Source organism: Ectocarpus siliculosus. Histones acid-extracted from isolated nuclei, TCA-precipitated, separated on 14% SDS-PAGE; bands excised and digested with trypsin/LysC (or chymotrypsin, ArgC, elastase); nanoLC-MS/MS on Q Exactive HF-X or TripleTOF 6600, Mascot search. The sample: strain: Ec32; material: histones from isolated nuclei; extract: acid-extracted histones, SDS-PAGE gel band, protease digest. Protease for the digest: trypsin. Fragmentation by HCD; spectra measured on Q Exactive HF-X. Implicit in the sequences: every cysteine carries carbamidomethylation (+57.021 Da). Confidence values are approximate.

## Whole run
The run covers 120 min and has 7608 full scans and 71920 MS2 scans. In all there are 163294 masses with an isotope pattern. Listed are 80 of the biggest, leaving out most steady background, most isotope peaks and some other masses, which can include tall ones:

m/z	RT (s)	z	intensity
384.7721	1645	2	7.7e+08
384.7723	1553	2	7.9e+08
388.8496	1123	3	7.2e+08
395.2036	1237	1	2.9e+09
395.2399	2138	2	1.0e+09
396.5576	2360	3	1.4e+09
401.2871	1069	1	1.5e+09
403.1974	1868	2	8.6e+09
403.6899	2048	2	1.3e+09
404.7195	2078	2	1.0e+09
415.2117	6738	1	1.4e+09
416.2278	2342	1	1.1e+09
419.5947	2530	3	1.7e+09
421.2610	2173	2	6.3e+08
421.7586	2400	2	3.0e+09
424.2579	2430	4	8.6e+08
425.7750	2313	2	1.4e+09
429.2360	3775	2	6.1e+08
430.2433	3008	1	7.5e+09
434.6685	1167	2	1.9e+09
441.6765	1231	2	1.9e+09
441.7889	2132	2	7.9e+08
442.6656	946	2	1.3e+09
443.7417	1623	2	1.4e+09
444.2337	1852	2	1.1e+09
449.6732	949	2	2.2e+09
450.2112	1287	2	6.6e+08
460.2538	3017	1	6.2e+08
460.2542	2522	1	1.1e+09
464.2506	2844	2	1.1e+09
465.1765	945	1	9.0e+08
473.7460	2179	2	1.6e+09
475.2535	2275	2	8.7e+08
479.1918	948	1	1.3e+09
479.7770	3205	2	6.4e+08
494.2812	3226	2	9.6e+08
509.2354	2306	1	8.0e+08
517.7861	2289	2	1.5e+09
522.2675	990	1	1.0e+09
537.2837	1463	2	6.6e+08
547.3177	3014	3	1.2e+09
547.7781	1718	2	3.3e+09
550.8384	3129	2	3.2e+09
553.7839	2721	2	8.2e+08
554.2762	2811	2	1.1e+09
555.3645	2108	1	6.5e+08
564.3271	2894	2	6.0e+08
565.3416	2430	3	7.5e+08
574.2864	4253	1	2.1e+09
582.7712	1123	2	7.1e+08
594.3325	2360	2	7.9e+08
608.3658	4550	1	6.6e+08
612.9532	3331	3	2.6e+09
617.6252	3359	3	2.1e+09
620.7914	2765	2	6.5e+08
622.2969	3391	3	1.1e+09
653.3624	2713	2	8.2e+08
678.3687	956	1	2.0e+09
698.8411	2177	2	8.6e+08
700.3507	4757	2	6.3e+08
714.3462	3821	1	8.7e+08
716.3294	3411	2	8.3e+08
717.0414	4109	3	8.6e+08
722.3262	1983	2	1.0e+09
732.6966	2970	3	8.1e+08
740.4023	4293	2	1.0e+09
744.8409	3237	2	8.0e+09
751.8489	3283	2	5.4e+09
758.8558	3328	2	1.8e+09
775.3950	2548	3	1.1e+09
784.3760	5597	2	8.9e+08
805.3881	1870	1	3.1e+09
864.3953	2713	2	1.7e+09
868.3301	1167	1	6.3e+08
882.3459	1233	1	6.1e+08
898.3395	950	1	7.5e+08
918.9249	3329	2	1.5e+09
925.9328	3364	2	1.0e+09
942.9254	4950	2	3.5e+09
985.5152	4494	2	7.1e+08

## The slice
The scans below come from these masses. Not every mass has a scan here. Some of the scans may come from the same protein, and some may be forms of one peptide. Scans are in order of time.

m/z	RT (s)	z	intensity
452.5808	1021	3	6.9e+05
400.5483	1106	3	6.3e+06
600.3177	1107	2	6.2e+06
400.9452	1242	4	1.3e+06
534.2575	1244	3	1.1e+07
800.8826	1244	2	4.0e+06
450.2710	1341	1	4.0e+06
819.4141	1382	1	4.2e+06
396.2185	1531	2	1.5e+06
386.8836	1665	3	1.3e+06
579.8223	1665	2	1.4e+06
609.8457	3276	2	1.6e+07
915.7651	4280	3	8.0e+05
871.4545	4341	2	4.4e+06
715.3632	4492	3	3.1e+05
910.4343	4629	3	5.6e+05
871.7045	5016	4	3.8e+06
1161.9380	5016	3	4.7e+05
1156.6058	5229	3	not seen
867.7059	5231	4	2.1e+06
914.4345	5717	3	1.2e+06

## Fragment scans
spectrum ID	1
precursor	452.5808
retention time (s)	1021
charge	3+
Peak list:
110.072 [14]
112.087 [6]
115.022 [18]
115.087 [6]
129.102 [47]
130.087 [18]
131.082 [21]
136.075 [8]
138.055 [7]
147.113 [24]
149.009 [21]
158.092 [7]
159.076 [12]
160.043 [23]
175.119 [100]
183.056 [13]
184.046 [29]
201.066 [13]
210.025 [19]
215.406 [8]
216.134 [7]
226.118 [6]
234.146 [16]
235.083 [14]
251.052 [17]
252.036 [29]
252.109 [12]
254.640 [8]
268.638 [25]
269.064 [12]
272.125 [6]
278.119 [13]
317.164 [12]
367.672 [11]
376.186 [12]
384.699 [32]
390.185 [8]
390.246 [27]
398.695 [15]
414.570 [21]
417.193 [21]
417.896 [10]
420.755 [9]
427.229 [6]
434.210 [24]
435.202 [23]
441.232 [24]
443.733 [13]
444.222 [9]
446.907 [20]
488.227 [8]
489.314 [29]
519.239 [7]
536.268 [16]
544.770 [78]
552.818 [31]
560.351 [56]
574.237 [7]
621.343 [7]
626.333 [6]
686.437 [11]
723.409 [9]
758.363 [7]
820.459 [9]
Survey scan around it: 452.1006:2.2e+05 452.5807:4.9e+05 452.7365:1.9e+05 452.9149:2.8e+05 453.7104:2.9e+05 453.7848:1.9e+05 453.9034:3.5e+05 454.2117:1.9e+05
Assigned peaks: 175.119 -> y1, 390.246 -> y3, 489.314 -> y4, 560.351 -> y5, 723.409 -> y6, 820.459 -> y7, 552.818 -> y9++, 621.343 -> y10++, 252.109 -> b2, 536.268 -> b4, 268.638 -> b4++, 317.164 -> b5++, 398.695 -> b6++, 434.210 -> b7++, 158.092 -> y1-NH3, 235.083 -> b2-NH3, 519.239 -> b4-NH3, 390.185 -> b6-NH3++, 446.907 -> p-NH3+++, 110.072 -> imm. H, 112.087 -> imm. R-NH3, 136.075 -> imm. Y
Plausible peptides:
- NHRQPYAVSKR (99%)

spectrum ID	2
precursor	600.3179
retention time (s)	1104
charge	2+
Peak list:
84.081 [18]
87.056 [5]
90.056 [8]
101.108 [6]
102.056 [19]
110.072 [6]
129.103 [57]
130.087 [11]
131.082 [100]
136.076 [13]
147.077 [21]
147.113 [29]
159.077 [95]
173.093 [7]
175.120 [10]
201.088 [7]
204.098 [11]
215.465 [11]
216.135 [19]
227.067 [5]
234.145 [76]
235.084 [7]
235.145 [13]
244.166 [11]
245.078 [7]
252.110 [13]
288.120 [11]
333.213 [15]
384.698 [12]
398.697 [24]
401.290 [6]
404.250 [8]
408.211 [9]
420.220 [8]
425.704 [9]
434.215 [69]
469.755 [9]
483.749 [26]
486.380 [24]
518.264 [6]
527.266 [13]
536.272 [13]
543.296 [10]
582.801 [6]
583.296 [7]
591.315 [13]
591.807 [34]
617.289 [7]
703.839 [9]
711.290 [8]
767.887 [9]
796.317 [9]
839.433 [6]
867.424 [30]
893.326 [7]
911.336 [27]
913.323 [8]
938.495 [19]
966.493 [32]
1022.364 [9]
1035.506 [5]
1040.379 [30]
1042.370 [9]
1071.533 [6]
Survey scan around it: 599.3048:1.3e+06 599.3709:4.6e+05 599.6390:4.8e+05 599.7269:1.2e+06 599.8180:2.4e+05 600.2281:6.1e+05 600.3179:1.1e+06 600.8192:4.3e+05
Against scan 1, this peptide measures about 156.10 Da lighter. The peaks in common include scan 1's b2, b4, b6++ and b7++. Moved by the same mass, divided by the ion's charge: that scan's y3 to 234.145 (y2 here), y4 to 333.213 (y3 here), y5 to 404.250 (y4 here), y10++ to 543.296 (y9++ here).
Assigned peaks: 147.113 -> y1, 234.145 -> y2, 333.213 -> y3, 404.250 -> y4, 543.296 -> y9++, 252.110 -> b2, 408.211 -> b3, 536.272 -> b4, 398.697 -> b6++, 867.424 -> b7, 434.215 -> b7++, 966.493 -> b8, 483.749 -> b8++, 527.266 -> b9++, 129.103 -> y1-H2O, 130.087 -> y1-NH3, 216.135 -> y2-H2O, 235.084 -> b2-NH3, 518.264 -> b4-H2O, 425.704 -> b7-NH3++, 1035.506 -> b9-H2O, 87.056 -> a1, 839.433 -> a7, 938.495 -> a8, 591.315 -> p-H2O++, 591.807 -> p-NH3++, 84.081 -> imm. K-NH3, 101.108 -> imm. K, 110.072 -> imm. H, 136.076 -> imm. Y
Plausible peptides:
- NHRQPYAVSK (99%)

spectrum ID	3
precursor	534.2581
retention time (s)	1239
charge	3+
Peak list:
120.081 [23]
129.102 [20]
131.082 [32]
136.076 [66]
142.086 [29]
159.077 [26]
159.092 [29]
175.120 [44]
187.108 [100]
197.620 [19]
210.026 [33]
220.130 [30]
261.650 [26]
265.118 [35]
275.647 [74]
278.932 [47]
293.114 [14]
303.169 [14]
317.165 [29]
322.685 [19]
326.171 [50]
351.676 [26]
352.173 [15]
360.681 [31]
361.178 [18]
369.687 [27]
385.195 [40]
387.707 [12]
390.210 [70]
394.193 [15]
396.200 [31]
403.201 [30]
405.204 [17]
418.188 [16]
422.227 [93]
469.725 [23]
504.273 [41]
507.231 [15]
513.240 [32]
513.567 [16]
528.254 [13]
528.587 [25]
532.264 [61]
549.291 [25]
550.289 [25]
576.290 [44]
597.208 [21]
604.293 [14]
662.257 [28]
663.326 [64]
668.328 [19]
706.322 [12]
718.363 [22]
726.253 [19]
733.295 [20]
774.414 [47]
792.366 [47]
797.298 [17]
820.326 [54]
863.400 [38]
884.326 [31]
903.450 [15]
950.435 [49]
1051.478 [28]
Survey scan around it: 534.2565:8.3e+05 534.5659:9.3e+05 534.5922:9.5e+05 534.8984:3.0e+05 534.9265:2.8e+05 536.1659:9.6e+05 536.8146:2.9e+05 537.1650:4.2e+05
Assigned peaks: 175.120 -> y1, 390.210 -> y4, 576.290 -> y5, 663.326 -> y6, 792.366 -> y7, 863.400 -> y8, 950.435 -> y9, 1051.478 -> y10, 422.227 -> b4, 550.289 -> b5, 275.647 -> b5++, 326.171 -> b6++, 369.687 -> b7++, 405.204 -> b8++, 469.725 -> b9++, 513.240 -> b10++, 317.165 -> b6-H2O++, 360.681 -> b7-H2O++, 396.200 -> b8-H2O++, 528.254 -> p-H2O+++, 528.587 -> p-NH3+++, 131.082 -> SA-CO internal, 159.077 -> SA internal, 159.092 -> imm. W
Plausible peptides:
- RAGHQTSAESWGTGR (99%)

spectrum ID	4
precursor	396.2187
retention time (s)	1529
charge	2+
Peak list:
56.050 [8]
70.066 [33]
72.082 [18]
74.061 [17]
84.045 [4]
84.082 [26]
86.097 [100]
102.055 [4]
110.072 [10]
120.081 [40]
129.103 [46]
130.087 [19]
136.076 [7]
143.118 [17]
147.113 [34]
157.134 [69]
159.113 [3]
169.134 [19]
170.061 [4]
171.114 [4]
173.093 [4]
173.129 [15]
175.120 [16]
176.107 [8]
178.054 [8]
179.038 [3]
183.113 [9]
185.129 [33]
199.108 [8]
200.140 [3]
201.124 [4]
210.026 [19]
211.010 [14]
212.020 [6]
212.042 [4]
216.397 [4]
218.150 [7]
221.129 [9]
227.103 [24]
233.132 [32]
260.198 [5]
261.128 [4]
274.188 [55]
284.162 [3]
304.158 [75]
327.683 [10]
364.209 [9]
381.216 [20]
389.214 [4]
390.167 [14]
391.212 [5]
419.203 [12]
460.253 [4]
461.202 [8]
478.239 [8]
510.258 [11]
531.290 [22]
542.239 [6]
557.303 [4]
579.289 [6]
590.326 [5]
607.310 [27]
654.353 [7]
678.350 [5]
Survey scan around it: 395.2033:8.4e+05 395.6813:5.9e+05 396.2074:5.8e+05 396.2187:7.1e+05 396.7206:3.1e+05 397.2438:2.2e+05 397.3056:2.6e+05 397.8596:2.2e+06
Assigned peaks: 147.113 -> y1, 218.150 -> y2, 381.216 -> y3, 510.258 -> y4, 607.310 -> y5, 304.158 -> y5++, 678.350 -> y6, 185.129 -> b2, 129.103 -> y1-H2O, 130.087 -> y1-NH3, 200.140 -> y2-H2O, 201.124 -> y2-NH3, 157.134 -> a2, 199.108 -> PE-CO internal, 227.103 -> PE internal, 390.167 -> PEY internal, 461.202 -> APEY internal, 70.066 -> imm. P, 84.045 -> imm. E-H2O, 84.082 -> imm. K-NH3, 86.097 -> imm. L/I, 102.055 -> imm. E, 136.076 -> imm. Y
Plausible peptides:
- LAPEYAK (99%)

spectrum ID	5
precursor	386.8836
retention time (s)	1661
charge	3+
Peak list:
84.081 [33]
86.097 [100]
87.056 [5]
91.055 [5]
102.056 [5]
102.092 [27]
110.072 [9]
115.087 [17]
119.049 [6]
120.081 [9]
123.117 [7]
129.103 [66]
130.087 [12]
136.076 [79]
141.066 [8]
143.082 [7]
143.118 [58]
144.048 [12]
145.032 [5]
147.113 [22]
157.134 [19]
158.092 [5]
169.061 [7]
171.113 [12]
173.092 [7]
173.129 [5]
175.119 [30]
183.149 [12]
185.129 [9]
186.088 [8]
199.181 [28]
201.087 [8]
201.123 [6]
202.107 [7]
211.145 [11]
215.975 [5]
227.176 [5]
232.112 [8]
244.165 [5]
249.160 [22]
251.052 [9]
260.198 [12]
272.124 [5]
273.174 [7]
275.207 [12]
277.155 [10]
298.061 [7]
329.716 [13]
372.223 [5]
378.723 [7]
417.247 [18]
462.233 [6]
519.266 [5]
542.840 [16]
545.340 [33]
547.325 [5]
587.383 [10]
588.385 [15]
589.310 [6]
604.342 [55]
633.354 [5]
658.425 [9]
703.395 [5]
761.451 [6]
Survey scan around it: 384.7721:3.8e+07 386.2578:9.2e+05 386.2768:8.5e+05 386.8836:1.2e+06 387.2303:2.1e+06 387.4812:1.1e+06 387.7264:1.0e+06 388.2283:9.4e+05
Assigned peaks: 147.113 -> y1, 260.198 -> y2, 703.395 -> y6, 143.082 -> b2, 272.124 -> b3, 129.103 -> y1-H2O, 130.087 -> y1-NH3, 115.087 -> a2, 84.081 -> imm. K-NH3, 86.097 -> imm. L/I, 102.056 -> imm. E
Plausible peptides:
- AAEALAKEDLK (95%)

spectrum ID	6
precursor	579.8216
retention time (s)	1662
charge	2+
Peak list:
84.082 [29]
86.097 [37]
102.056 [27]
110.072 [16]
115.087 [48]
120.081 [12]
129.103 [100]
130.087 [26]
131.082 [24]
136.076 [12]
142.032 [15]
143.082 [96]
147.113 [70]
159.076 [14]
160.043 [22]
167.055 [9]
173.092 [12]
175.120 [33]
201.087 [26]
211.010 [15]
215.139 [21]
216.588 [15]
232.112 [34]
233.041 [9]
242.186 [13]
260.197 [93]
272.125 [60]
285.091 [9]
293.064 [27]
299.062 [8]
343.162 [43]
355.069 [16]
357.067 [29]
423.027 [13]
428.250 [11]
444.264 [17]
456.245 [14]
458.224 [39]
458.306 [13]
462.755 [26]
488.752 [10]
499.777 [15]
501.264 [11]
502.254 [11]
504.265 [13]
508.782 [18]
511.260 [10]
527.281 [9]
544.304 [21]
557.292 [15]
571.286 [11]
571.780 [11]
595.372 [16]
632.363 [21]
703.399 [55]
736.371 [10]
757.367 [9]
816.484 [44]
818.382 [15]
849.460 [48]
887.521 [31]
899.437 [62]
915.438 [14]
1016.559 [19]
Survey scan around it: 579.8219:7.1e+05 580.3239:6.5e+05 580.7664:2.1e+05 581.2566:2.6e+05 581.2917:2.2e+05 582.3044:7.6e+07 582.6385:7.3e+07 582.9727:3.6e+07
The same neutral mass as scan 5, in a different charge state and at about the same time. The peaks in common include that scan's b2, b3, y1, y2 and y6.
Assigned peaks: 147.113 -> y1, 260.197 -> y2, 504.265 -> y4, 632.363 -> y5, 703.399 -> y6, 816.484 -> y7, 887.521 -> y8, 444.264 -> y8++, 1016.559 -> y9, 508.782 -> y9++, 544.304 -> y10++, 143.082 -> b2, 272.125 -> b3, 343.162 -> b4, 456.245 -> b5, 527.281 -> b6, 129.103 -> y1-H2O, 130.087 -> y1-NH3, 242.186 -> y2-H2O, 499.777 -> y9-H2O++, 115.087 -> a2, 428.250 -> a5, 173.092 -> AE-CO internal, 201.087 -> AE internal, 84.082 -> imm. K-NH3, 86.097 -> imm. L/I, 102.056 -> imm. E
Plausible peptides:
- AAEALAKEDLK (99%)

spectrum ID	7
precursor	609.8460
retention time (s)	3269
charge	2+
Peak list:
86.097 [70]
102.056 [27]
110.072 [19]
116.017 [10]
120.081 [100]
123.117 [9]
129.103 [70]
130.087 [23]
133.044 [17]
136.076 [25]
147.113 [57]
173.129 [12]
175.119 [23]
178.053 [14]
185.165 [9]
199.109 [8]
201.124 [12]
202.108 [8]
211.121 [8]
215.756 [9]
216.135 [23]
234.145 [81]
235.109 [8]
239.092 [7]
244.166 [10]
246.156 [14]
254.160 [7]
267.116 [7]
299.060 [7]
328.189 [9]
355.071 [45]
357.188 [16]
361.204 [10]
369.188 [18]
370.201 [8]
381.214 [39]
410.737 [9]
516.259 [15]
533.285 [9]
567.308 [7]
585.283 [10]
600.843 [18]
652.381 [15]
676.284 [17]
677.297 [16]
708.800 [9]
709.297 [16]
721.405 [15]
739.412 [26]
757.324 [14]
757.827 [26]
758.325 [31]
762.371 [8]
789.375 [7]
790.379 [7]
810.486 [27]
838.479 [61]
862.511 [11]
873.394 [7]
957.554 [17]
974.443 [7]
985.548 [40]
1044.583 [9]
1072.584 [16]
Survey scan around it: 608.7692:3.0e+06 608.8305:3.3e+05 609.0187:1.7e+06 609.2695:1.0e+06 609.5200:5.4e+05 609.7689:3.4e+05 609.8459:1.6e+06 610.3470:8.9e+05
Assigned peaks: 147.113 -> y1, 234.145 -> y2, 381.214 -> y3, 567.308 -> y5, 862.511 -> y8, 357.188 -> b3, 652.381 -> b6, 739.412 -> b7, 838.479 -> b8, 985.548 -> b9, 1072.584 -> b10, 129.103 -> y1-H2O, 130.087 -> y1-NH3, 216.135 -> y2-H2O, 721.405 -> b7-H2O, 361.204 -> b7-H2O++, 410.737 -> b8-H2O++, 102.056 -> a1, 810.486 -> a8, 957.554 -> a9, 1044.583 -> a10, 600.843 -> p-H2O++, 235.109 -> FS internal, 254.160 -> RP internal, 120.081 -> imm. F
Plausible peptides:
- [Acetyl]-SARPVVSVFSK (99%)

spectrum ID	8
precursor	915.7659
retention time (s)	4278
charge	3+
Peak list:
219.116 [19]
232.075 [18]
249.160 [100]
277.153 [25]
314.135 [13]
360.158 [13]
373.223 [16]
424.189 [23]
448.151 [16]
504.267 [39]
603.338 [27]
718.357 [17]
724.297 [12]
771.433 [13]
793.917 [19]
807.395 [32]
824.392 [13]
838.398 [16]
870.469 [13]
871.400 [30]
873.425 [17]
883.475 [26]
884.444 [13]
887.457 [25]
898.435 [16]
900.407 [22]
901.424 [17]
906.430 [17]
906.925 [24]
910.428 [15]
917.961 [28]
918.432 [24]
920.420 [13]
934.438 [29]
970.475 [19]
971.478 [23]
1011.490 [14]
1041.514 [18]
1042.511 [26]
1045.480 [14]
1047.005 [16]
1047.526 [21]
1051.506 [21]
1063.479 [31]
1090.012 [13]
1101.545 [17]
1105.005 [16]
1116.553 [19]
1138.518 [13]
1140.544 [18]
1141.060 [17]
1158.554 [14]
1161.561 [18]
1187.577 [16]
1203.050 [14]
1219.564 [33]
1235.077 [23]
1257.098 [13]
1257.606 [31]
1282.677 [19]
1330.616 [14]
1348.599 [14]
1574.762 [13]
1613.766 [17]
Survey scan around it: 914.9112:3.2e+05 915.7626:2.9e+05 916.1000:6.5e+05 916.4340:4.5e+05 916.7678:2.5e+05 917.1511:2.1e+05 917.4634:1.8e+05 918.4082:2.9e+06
Assigned peaks: 504.267 -> y4, 603.338 -> y5, 718.357 -> y6, 934.438 -> y8, 1063.479 -> y9, 1219.564 -> y11, 1348.599 -> y12, 1011.490 -> y18++, 1047.005 -> y19++, 1161.561 -> y21++, 1235.077 -> y22++, 277.153 -> b2, 424.189 -> b3, 724.297 -> b6, 906.430 -> b16++, 1045.480 -> y9-H2O, 1330.616 -> y12-H2O, 249.160 -> a2, 373.223 -> PFK internal, 448.151 -> M[Oxidation]DNA internal, 906.925 -> b16++ iso1
Plausible peptides:
- YIM[Oxidation]DNASTPFKLEGVESEDVKDEL (90%)

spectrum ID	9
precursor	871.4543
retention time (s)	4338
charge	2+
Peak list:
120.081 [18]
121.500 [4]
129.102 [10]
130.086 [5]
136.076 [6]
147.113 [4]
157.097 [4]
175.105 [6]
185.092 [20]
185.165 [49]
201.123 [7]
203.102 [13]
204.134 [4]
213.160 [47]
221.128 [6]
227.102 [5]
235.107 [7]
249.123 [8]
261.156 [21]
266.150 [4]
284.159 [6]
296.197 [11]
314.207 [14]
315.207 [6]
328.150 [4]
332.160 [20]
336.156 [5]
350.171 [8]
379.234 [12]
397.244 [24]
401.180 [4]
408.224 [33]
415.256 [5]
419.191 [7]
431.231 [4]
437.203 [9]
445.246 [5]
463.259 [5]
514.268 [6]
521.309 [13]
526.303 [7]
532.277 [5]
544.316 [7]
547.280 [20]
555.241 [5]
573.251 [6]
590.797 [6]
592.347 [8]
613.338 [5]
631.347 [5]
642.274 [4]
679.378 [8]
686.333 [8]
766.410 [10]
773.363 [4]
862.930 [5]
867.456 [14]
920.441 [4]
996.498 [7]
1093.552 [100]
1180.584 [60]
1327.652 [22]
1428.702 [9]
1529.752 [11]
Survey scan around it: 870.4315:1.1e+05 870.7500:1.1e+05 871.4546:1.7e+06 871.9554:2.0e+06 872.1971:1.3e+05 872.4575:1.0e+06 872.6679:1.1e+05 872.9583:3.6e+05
Assigned peaks: 147.113 -> y1, 204.134 -> y2, 261.156 -> y3, 408.224 -> y4, 521.309 -> y5, 592.347 -> y6, 679.378 -> y7, 766.410 -> y8, 867.456 -> y9, 996.498 -> y10, 1093.552 -> y11, 547.280 -> y11++, 1180.584 -> y12, 590.797 -> y12++, 1327.652 -> y13, 1428.702 -> y14, 1529.752 -> y15, 213.160 -> b2, 314.207 -> b3, 415.256 -> b4, 129.102 -> y1-H2O, 130.086 -> y1-NH3, 296.197 -> b3-H2O, 397.244 -> b4-H2O, 544.316 -> b5-H2O, 631.347 -> b6-H2O, 185.165 -> a2, 157.097 -> SP-CO internal, 185.092 -> SP internal, 201.123 -> VT internal, 203.102 -> TT internal, 221.128 -> TF-CO internal, 227.102 -> PE internal, 235.107 -> FS internal, 249.123 -> TF internal, 328.150 -> PET internal, 332.160 -> FSP internal, 336.156 -> TFS internal, 350.171 -> TTF internal, 437.203 -> TTFS internal, 573.251 -> PETSSA internal, 120.081 -> imm. F
Plausible peptides:
- LVTTFSPETSSAIFGGK (99%)

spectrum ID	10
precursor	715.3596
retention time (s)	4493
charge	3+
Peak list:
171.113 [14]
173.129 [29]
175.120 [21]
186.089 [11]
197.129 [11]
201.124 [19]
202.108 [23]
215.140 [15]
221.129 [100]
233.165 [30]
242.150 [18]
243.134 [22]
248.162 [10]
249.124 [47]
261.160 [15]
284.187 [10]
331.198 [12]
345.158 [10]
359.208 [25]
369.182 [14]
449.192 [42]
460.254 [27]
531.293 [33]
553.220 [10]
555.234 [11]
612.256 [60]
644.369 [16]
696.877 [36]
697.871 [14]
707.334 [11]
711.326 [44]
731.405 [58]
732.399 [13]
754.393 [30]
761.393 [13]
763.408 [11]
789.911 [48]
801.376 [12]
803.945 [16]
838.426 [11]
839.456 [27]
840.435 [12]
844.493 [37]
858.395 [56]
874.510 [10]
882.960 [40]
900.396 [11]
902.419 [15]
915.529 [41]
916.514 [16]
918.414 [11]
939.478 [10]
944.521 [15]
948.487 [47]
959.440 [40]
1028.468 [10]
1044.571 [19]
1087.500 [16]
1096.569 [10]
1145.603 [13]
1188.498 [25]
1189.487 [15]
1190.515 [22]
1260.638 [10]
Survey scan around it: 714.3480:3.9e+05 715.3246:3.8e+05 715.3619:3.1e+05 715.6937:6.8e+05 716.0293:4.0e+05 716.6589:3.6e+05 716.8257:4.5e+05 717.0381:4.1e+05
Assigned peaks: 248.162 -> y2, 838.426 -> y8, 696.877 -> y13++, 754.393 -> y14++, 789.911 -> y15++, 839.456 -> y16++, 882.960 -> y17++, 948.487 -> y18++, 249.124 -> b2, 939.478 -> y18-H2O++, 449.192 -> b4-H2O, 221.129 -> a2
Plausible peptides:
- TFMSVAN[Deamidated]GIDRLPFATSSTK (90%)

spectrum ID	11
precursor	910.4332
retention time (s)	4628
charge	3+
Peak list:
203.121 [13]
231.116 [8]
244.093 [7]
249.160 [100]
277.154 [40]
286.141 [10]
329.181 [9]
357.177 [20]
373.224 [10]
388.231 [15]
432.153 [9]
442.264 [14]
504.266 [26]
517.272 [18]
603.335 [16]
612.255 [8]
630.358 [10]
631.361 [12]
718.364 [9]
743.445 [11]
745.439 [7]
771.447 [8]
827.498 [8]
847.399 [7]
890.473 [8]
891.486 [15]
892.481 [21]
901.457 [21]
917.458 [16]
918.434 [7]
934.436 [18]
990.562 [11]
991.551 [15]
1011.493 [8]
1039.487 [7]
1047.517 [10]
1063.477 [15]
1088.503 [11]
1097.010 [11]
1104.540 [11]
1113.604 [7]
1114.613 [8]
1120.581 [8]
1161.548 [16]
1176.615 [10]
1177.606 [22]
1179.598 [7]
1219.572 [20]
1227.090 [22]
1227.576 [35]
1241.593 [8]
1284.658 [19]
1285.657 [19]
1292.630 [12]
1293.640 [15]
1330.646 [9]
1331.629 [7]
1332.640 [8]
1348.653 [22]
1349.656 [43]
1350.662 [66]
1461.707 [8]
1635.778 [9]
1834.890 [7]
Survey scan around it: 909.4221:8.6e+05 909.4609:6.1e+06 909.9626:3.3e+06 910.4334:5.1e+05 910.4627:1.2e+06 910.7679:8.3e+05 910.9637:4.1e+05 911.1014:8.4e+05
Compared with scan 8, the neutral mass is about 16.00 Da lighter. Shared peaks include that scan's y4, y5, y6, y8, y9, y11, y18++ and y21++. Moved by the same mass, divided by the ion's charge: that scan's y22++ to 1227.090.
Assigned peaks: 504.266 -> y4, 603.335 -> y5, 718.364 -> y6, 847.399 -> y7, 934.436 -> y8, 1063.477 -> y9, 1219.572 -> y11, 1461.707 -> y13, 917.458 -> y16++, 1011.493 -> y18++, 1161.548 -> y21++, 1227.090 -> y22++, 277.154 -> b2, 249.160 -> a2, 286.141 -> STP internal, 373.224 -> PFK internal, 432.153 -> MDNA internal
Plausible peptides:
- YIMDNASTPFKLEGVESEDVKDEL (99%)
Looks chimeric with: IADGLGDGEVM[Oxidation]LLENVR/2 at m/z 908.96, with 357.177 -> b4, 388.231 -> y3, 517.272 -> y4, 630.358 -> y5, 743.445 -> y6, 890.473 -> y7

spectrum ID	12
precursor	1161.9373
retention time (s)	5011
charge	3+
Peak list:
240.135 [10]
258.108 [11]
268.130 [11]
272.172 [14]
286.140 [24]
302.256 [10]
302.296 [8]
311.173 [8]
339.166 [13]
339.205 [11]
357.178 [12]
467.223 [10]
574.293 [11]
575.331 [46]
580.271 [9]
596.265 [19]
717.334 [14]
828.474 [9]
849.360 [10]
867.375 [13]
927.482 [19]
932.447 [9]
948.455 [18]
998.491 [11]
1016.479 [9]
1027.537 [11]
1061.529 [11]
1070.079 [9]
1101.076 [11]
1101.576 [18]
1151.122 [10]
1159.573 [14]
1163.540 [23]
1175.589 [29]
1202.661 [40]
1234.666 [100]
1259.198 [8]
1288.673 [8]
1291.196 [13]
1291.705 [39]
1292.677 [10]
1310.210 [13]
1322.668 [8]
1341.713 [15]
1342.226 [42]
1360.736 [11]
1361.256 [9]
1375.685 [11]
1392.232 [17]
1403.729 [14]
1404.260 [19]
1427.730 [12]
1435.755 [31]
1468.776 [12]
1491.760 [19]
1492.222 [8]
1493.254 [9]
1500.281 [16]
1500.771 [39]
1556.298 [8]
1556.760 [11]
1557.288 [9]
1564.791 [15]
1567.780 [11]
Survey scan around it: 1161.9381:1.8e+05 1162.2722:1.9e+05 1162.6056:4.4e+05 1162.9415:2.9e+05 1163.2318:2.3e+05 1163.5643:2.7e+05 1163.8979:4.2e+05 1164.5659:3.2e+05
Assigned peaks: 580.271 -> y5, 717.334 -> y6, 927.482 -> y16++, 1027.537 -> y18++, 1101.076 -> y19++, 1234.666 -> y22++, 1291.196 -> y23++, 1341.713 -> y24++, 1392.232 -> y25++, 1435.755 -> y26++, 1500.281 -> y27++, 286.140 -> b3, 357.178 -> b4, 1016.479 -> b10, 1159.573 -> y10-NH3, 1202.661 -> y22-CH4SO++, 1259.198 -> y23-CH4SO++, 1491.760 -> y27-NH3++, 268.130 -> b3-H2O, 339.166 -> b4-H2O, 467.223 -> b5-H2O, 596.265 -> b6-H2O, 998.491 -> b10-H2O, 1101.576 -> y19++ iso1, 1291.705 -> y23++ iso1, 1500.771 -> y27++ iso1
Plausible peptides:
- EGVAQESTTLPAVFTVPIRPDVVNFVHTNM[Oxidation]AK (90%)

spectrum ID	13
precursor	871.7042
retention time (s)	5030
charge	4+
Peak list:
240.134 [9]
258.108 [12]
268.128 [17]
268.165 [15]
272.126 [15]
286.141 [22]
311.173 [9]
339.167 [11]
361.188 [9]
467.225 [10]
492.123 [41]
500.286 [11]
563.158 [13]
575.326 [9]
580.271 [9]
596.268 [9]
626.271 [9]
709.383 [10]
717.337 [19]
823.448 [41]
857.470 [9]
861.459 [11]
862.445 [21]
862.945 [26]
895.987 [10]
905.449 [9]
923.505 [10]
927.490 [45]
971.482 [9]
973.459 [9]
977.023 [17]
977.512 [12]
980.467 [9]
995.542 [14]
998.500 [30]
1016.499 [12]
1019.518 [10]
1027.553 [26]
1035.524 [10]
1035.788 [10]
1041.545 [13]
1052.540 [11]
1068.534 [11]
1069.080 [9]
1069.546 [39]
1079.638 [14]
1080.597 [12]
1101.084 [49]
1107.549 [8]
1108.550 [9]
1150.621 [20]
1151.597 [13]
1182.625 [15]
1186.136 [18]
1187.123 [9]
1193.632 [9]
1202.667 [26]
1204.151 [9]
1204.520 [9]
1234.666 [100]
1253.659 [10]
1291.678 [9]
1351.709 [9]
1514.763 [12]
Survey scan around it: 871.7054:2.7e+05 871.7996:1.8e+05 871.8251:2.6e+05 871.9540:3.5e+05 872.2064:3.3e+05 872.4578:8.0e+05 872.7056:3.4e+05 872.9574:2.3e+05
The same neutral mass as scan 12, in a different charge state and at about the same time. Recurring here: scan 12's b3, b10, y5, y6, y16++, y18++, y19++ and y22++.
Assigned peaks: 580.271 -> y5, 717.337 -> y6, 927.490 -> y16++, 977.023 -> y17++, 1027.553 -> y18++, 1101.084 -> y19++, 1150.621 -> y20++, 1186.136 -> y21++, 1234.666 -> y22++, 823.448 -> y22+++, 286.141 -> b3, 1016.499 -> b10, 1204.151 -> b23++, 1069.080 -> y19-CH4SO++, 1202.667 -> y22-CH4SO++, 268.128 -> b3-H2O, 339.167 -> b4-H2O, 467.225 -> b5-H2O, 596.268 -> b6-H2O, 258.108 -> QE internal, 268.165 -> PAV internal, 361.188 -> VNF internal
Plausible peptides:
- EGVAQESTTLPAVFTVPIRPDVVNFVHTNM[Oxidation]AK (90%)

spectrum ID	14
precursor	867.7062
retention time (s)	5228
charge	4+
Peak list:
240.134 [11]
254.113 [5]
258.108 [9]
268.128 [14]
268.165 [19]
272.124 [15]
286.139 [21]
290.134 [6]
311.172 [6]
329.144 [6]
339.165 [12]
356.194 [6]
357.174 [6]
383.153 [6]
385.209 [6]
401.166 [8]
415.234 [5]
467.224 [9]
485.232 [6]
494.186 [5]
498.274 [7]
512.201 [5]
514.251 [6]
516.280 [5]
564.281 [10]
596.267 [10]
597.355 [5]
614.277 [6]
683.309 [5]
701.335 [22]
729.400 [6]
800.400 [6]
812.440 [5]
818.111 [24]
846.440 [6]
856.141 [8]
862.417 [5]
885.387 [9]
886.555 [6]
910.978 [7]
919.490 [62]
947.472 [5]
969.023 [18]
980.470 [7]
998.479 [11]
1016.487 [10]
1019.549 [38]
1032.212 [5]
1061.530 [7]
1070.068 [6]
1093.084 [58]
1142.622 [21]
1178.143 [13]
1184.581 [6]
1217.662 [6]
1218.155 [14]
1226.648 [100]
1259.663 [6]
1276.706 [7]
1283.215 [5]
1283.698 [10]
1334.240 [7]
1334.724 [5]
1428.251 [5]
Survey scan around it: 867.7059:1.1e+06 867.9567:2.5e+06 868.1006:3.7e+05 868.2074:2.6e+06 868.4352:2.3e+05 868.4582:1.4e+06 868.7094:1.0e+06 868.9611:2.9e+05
Relative to scan 13, this peptide measures about 15.99 Da lighter. The peaks in common include that scan's b3 and b10. Shifted by that mass, divided by the ion's charge: scan 13's y5 to 564.281, y6 to 701.335, y16++ to 919.490, y17++ to 969.023, y18++ to 1019.549.
Assigned peaks: 564.281 -> y5, 701.335 -> y6, 800.400 -> y7, 947.472 -> y8, 1061.530 -> y9, 1259.663 -> y11, 919.490 -> y16++, 969.023 -> y17++, 1019.549 -> y18++, 1093.084 -> y19++, 1142.622 -> y20++, 1178.143 -> y21++, 1226.648 -> y22++, 818.111 -> y22+++, 1283.215 -> y23++, 286.139 -> b3, 357.174 -> b4, 485.232 -> b5, 614.277 -> b6, 1016.487 -> b10, 1184.581 -> b12, 1334.724 -> b25++, 910.978 -> y16-NH3++, 1217.662 -> y22-H2O++, 1218.155 -> y22-NH3++, 268.128 -> b3-H2O, 339.165 -> b4-H2O, 467.224 -> b5-H2O, 596.267 -> b6-H2O, 683.309 -> b7-H2O, 885.387 -> b9-H2O, 998.479 -> b10-H2O, 258.108 -> QE internal, 268.165 -> PAV internal, 272.124 -> STT-H2O internal, 290.134 -> STT internal, 329.144 -> AQE internal, 356.194 -> GVAQ internal, 415.234 -> PAVF internal, 516.280 -> PAVFT internal
Plausible peptides:
- EGVAQESTTLPAVFTVPIRPDVVNFVHTNMAK (99%)

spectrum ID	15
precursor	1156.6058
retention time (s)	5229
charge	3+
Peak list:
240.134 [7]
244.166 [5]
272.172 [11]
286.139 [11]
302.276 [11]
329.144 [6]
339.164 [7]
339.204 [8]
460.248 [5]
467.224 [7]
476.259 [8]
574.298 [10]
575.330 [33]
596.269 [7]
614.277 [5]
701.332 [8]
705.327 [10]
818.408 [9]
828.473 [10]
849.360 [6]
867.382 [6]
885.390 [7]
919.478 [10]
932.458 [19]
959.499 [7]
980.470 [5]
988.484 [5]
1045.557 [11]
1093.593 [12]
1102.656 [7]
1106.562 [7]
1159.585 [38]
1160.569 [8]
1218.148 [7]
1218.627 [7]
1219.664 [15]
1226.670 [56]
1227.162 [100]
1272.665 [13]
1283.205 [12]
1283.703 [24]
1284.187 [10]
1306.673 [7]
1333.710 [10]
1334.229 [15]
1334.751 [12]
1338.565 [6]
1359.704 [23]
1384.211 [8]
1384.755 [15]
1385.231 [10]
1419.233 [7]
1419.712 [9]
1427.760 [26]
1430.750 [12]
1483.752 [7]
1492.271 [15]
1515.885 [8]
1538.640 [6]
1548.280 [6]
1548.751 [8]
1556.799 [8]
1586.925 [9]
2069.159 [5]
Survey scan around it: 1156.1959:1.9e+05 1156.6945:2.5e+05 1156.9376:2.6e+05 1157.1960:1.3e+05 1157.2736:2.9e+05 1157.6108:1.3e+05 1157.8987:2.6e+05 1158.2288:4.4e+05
Same neutral mass as scan 14, in a different charge state and at about the same time. Recurring here: scan 14's b3, b6, y6, y16++, y22++ and y23++.
Assigned peaks: 701.332 -> y6, 1160.569 -> y10, 919.478 -> y16++, 1226.670 -> y22++, 1283.205 -> y23++, 1333.710 -> y24++, 1427.760 -> y26++, 1492.271 -> y27++, 286.139 -> b3, 614.277 -> b6, 1384.211 -> b26++, 1218.148 -> y22-NH3++, 1419.233 -> y26-NH3++, 1483.752 -> y27-NH3++, 339.164 -> b4-H2O, 467.224 -> b5-H2O, 596.269 -> b6-H2O, 885.390 -> b9-H2O, 329.144 -> AQE internal, 460.248 -> VVNF internal, 1227.162 -> y22++ iso1, 1283.703 -> y23++ iso1
Plausible peptides:
- EGVAQESTTLPAVFTVPIRPDVVNFVHTNMAK (90%)

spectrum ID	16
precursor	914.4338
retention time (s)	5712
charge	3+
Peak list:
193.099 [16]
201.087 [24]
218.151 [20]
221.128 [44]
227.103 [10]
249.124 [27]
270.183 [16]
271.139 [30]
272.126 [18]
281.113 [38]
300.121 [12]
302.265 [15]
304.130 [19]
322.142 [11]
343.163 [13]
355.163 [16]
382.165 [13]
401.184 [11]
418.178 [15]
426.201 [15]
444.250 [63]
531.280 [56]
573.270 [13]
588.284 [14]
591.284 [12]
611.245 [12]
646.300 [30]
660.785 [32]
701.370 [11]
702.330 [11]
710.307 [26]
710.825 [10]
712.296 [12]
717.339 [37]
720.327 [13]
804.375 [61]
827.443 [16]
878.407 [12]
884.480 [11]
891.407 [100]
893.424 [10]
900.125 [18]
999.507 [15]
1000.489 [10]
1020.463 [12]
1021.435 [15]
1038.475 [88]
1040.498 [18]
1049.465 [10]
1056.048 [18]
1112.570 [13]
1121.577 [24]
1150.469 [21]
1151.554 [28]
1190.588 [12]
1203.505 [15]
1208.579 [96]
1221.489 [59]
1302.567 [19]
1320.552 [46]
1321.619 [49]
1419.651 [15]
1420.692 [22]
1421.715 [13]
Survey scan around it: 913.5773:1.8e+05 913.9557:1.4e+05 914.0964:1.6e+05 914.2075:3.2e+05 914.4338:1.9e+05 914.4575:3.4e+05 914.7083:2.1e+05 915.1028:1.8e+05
Assigned peaks: 218.151 -> y2, 444.250 -> y4, 531.280 -> y5, 646.300 -> y6, 717.339 -> y7, 804.375 -> y8, 891.407 -> y9, 1038.475 -> y10, 1151.554 -> y11, 1208.579 -> y12, 201.087 -> b2, 272.126 -> b3, 591.284 -> b6, 720.327 -> b7, 1150.469 -> b11, 1221.489 -> b12, 1320.552 -> b13, 1419.651 -> b14, 1020.463 -> y10-H2O, 1021.435 -> y10-NH3, 1190.588 -> y12-H2O, 355.163 -> b4-H2O, 426.201 -> b5-H2O, 573.270 -> b6-H2O, 1302.567 -> b13-H2O, 227.103 -> PE internal, 270.183 -> AVV internal, 300.121 -> DSP internal, 304.130 -> FSS-H2O internal, 322.142 -> FSS internal
Plausible peptides:
- AEATAFEGEDEAVVLGLFSSADSPEAK picked at isotope +1 (99%)

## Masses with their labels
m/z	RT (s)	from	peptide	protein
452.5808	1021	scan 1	NHRQPYAVSKR	Large ribosomal subunit protein uL4 C-terminal domain-containing protein (D7G1N6)
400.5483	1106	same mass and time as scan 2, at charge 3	NHRQPYAVSK	Large ribosomal subunit protein uL4 C-terminal domain-containing protein (D7G1N6)
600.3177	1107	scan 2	NHRQPYAVSK	Large ribosomal subunit protein uL4 C-terminal domain-containing protein (D7G1N6)
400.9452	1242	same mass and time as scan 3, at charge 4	RAGHQTSAESWGTGR	Large ribosomal subunit protein uL4 C-terminal domain-containing protein (D7G1N6)
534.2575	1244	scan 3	RAGHQTSAESWGTGR	Large ribosomal subunit protein uL4 C-terminal domain-containing protein (D7G1N6)
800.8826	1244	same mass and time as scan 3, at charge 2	RAGHQTSAESWGTGR	Large ribosomal subunit protein uL4 C-terminal domain-containing protein (D7G1N6)
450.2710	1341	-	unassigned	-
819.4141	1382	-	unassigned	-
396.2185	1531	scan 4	LAPEYAK	Pdi3
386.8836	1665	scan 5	AAEALAKEDLK	Pdi3
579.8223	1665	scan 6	AAEALAKEDLK	Pdi3
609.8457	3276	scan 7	[Acetyl]-SARPVVSVFSK	Large ribosomal subunit protein uL4 C-terminal domain-containing protein (D7G1N6)
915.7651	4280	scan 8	YIM[Oxidation]DNASTPFKLEGVESEDVKDEL	Pdi3
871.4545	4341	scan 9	LVTTFSPETSSAIFGGK	Pdi3
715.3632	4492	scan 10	TFMSVAN[Deamidated]GIDRLPFATSSTK	Pdi3
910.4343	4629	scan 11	YIMDNASTPFKLEGVESEDVKDEL	Pdi3
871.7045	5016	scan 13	EGVAQESTTLPAVFTVPIRPDVVNFVHTNM[Oxidation]AK	Large ribosomal subunit protein uL4 C-terminal domain-containing protein (D7G1N6)
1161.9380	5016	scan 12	EGVAQESTTLPAVFTVPIRPDVVNFVHTNM[Oxidation]AK	Large ribosomal subunit protein uL4 C-terminal domain-containing protein (D7G1N6)
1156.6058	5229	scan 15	EGVAQESTTLPAVFTVPIRPDVVNFVHTNMAK	Large ribosomal subunit protein uL4 C-terminal domain-containing protein (D7G1N6)
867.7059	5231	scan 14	EGVAQESTTLPAVFTVPIRPDVVNFVHTNMAK	Large ribosomal subunit protein uL4 C-terminal domain-containing protein (D7G1N6)
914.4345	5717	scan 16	AEATAFEGEDEAVVLGLFSSADSPEAK picked at isotope +1	Pdi3

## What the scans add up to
- Scans 1, 2, 3, 7, 12, 13, 14 and 15: 5 peptides of Large ribosomal subunit protein uL4 C-terminal domain-containing protein (Esi_0454_0002, D7G1N6). These scans cover residues 2-69 of its 379 residues.
- Scans 4, 5, 6, 8, 9, 10, 11 and 16: 6 peptides of Protein disulfide-isomerase (Pdi3, D7FM90). These scans cover residues 63-80, 143-189, 238-254 and 471-494 of its 494 residues.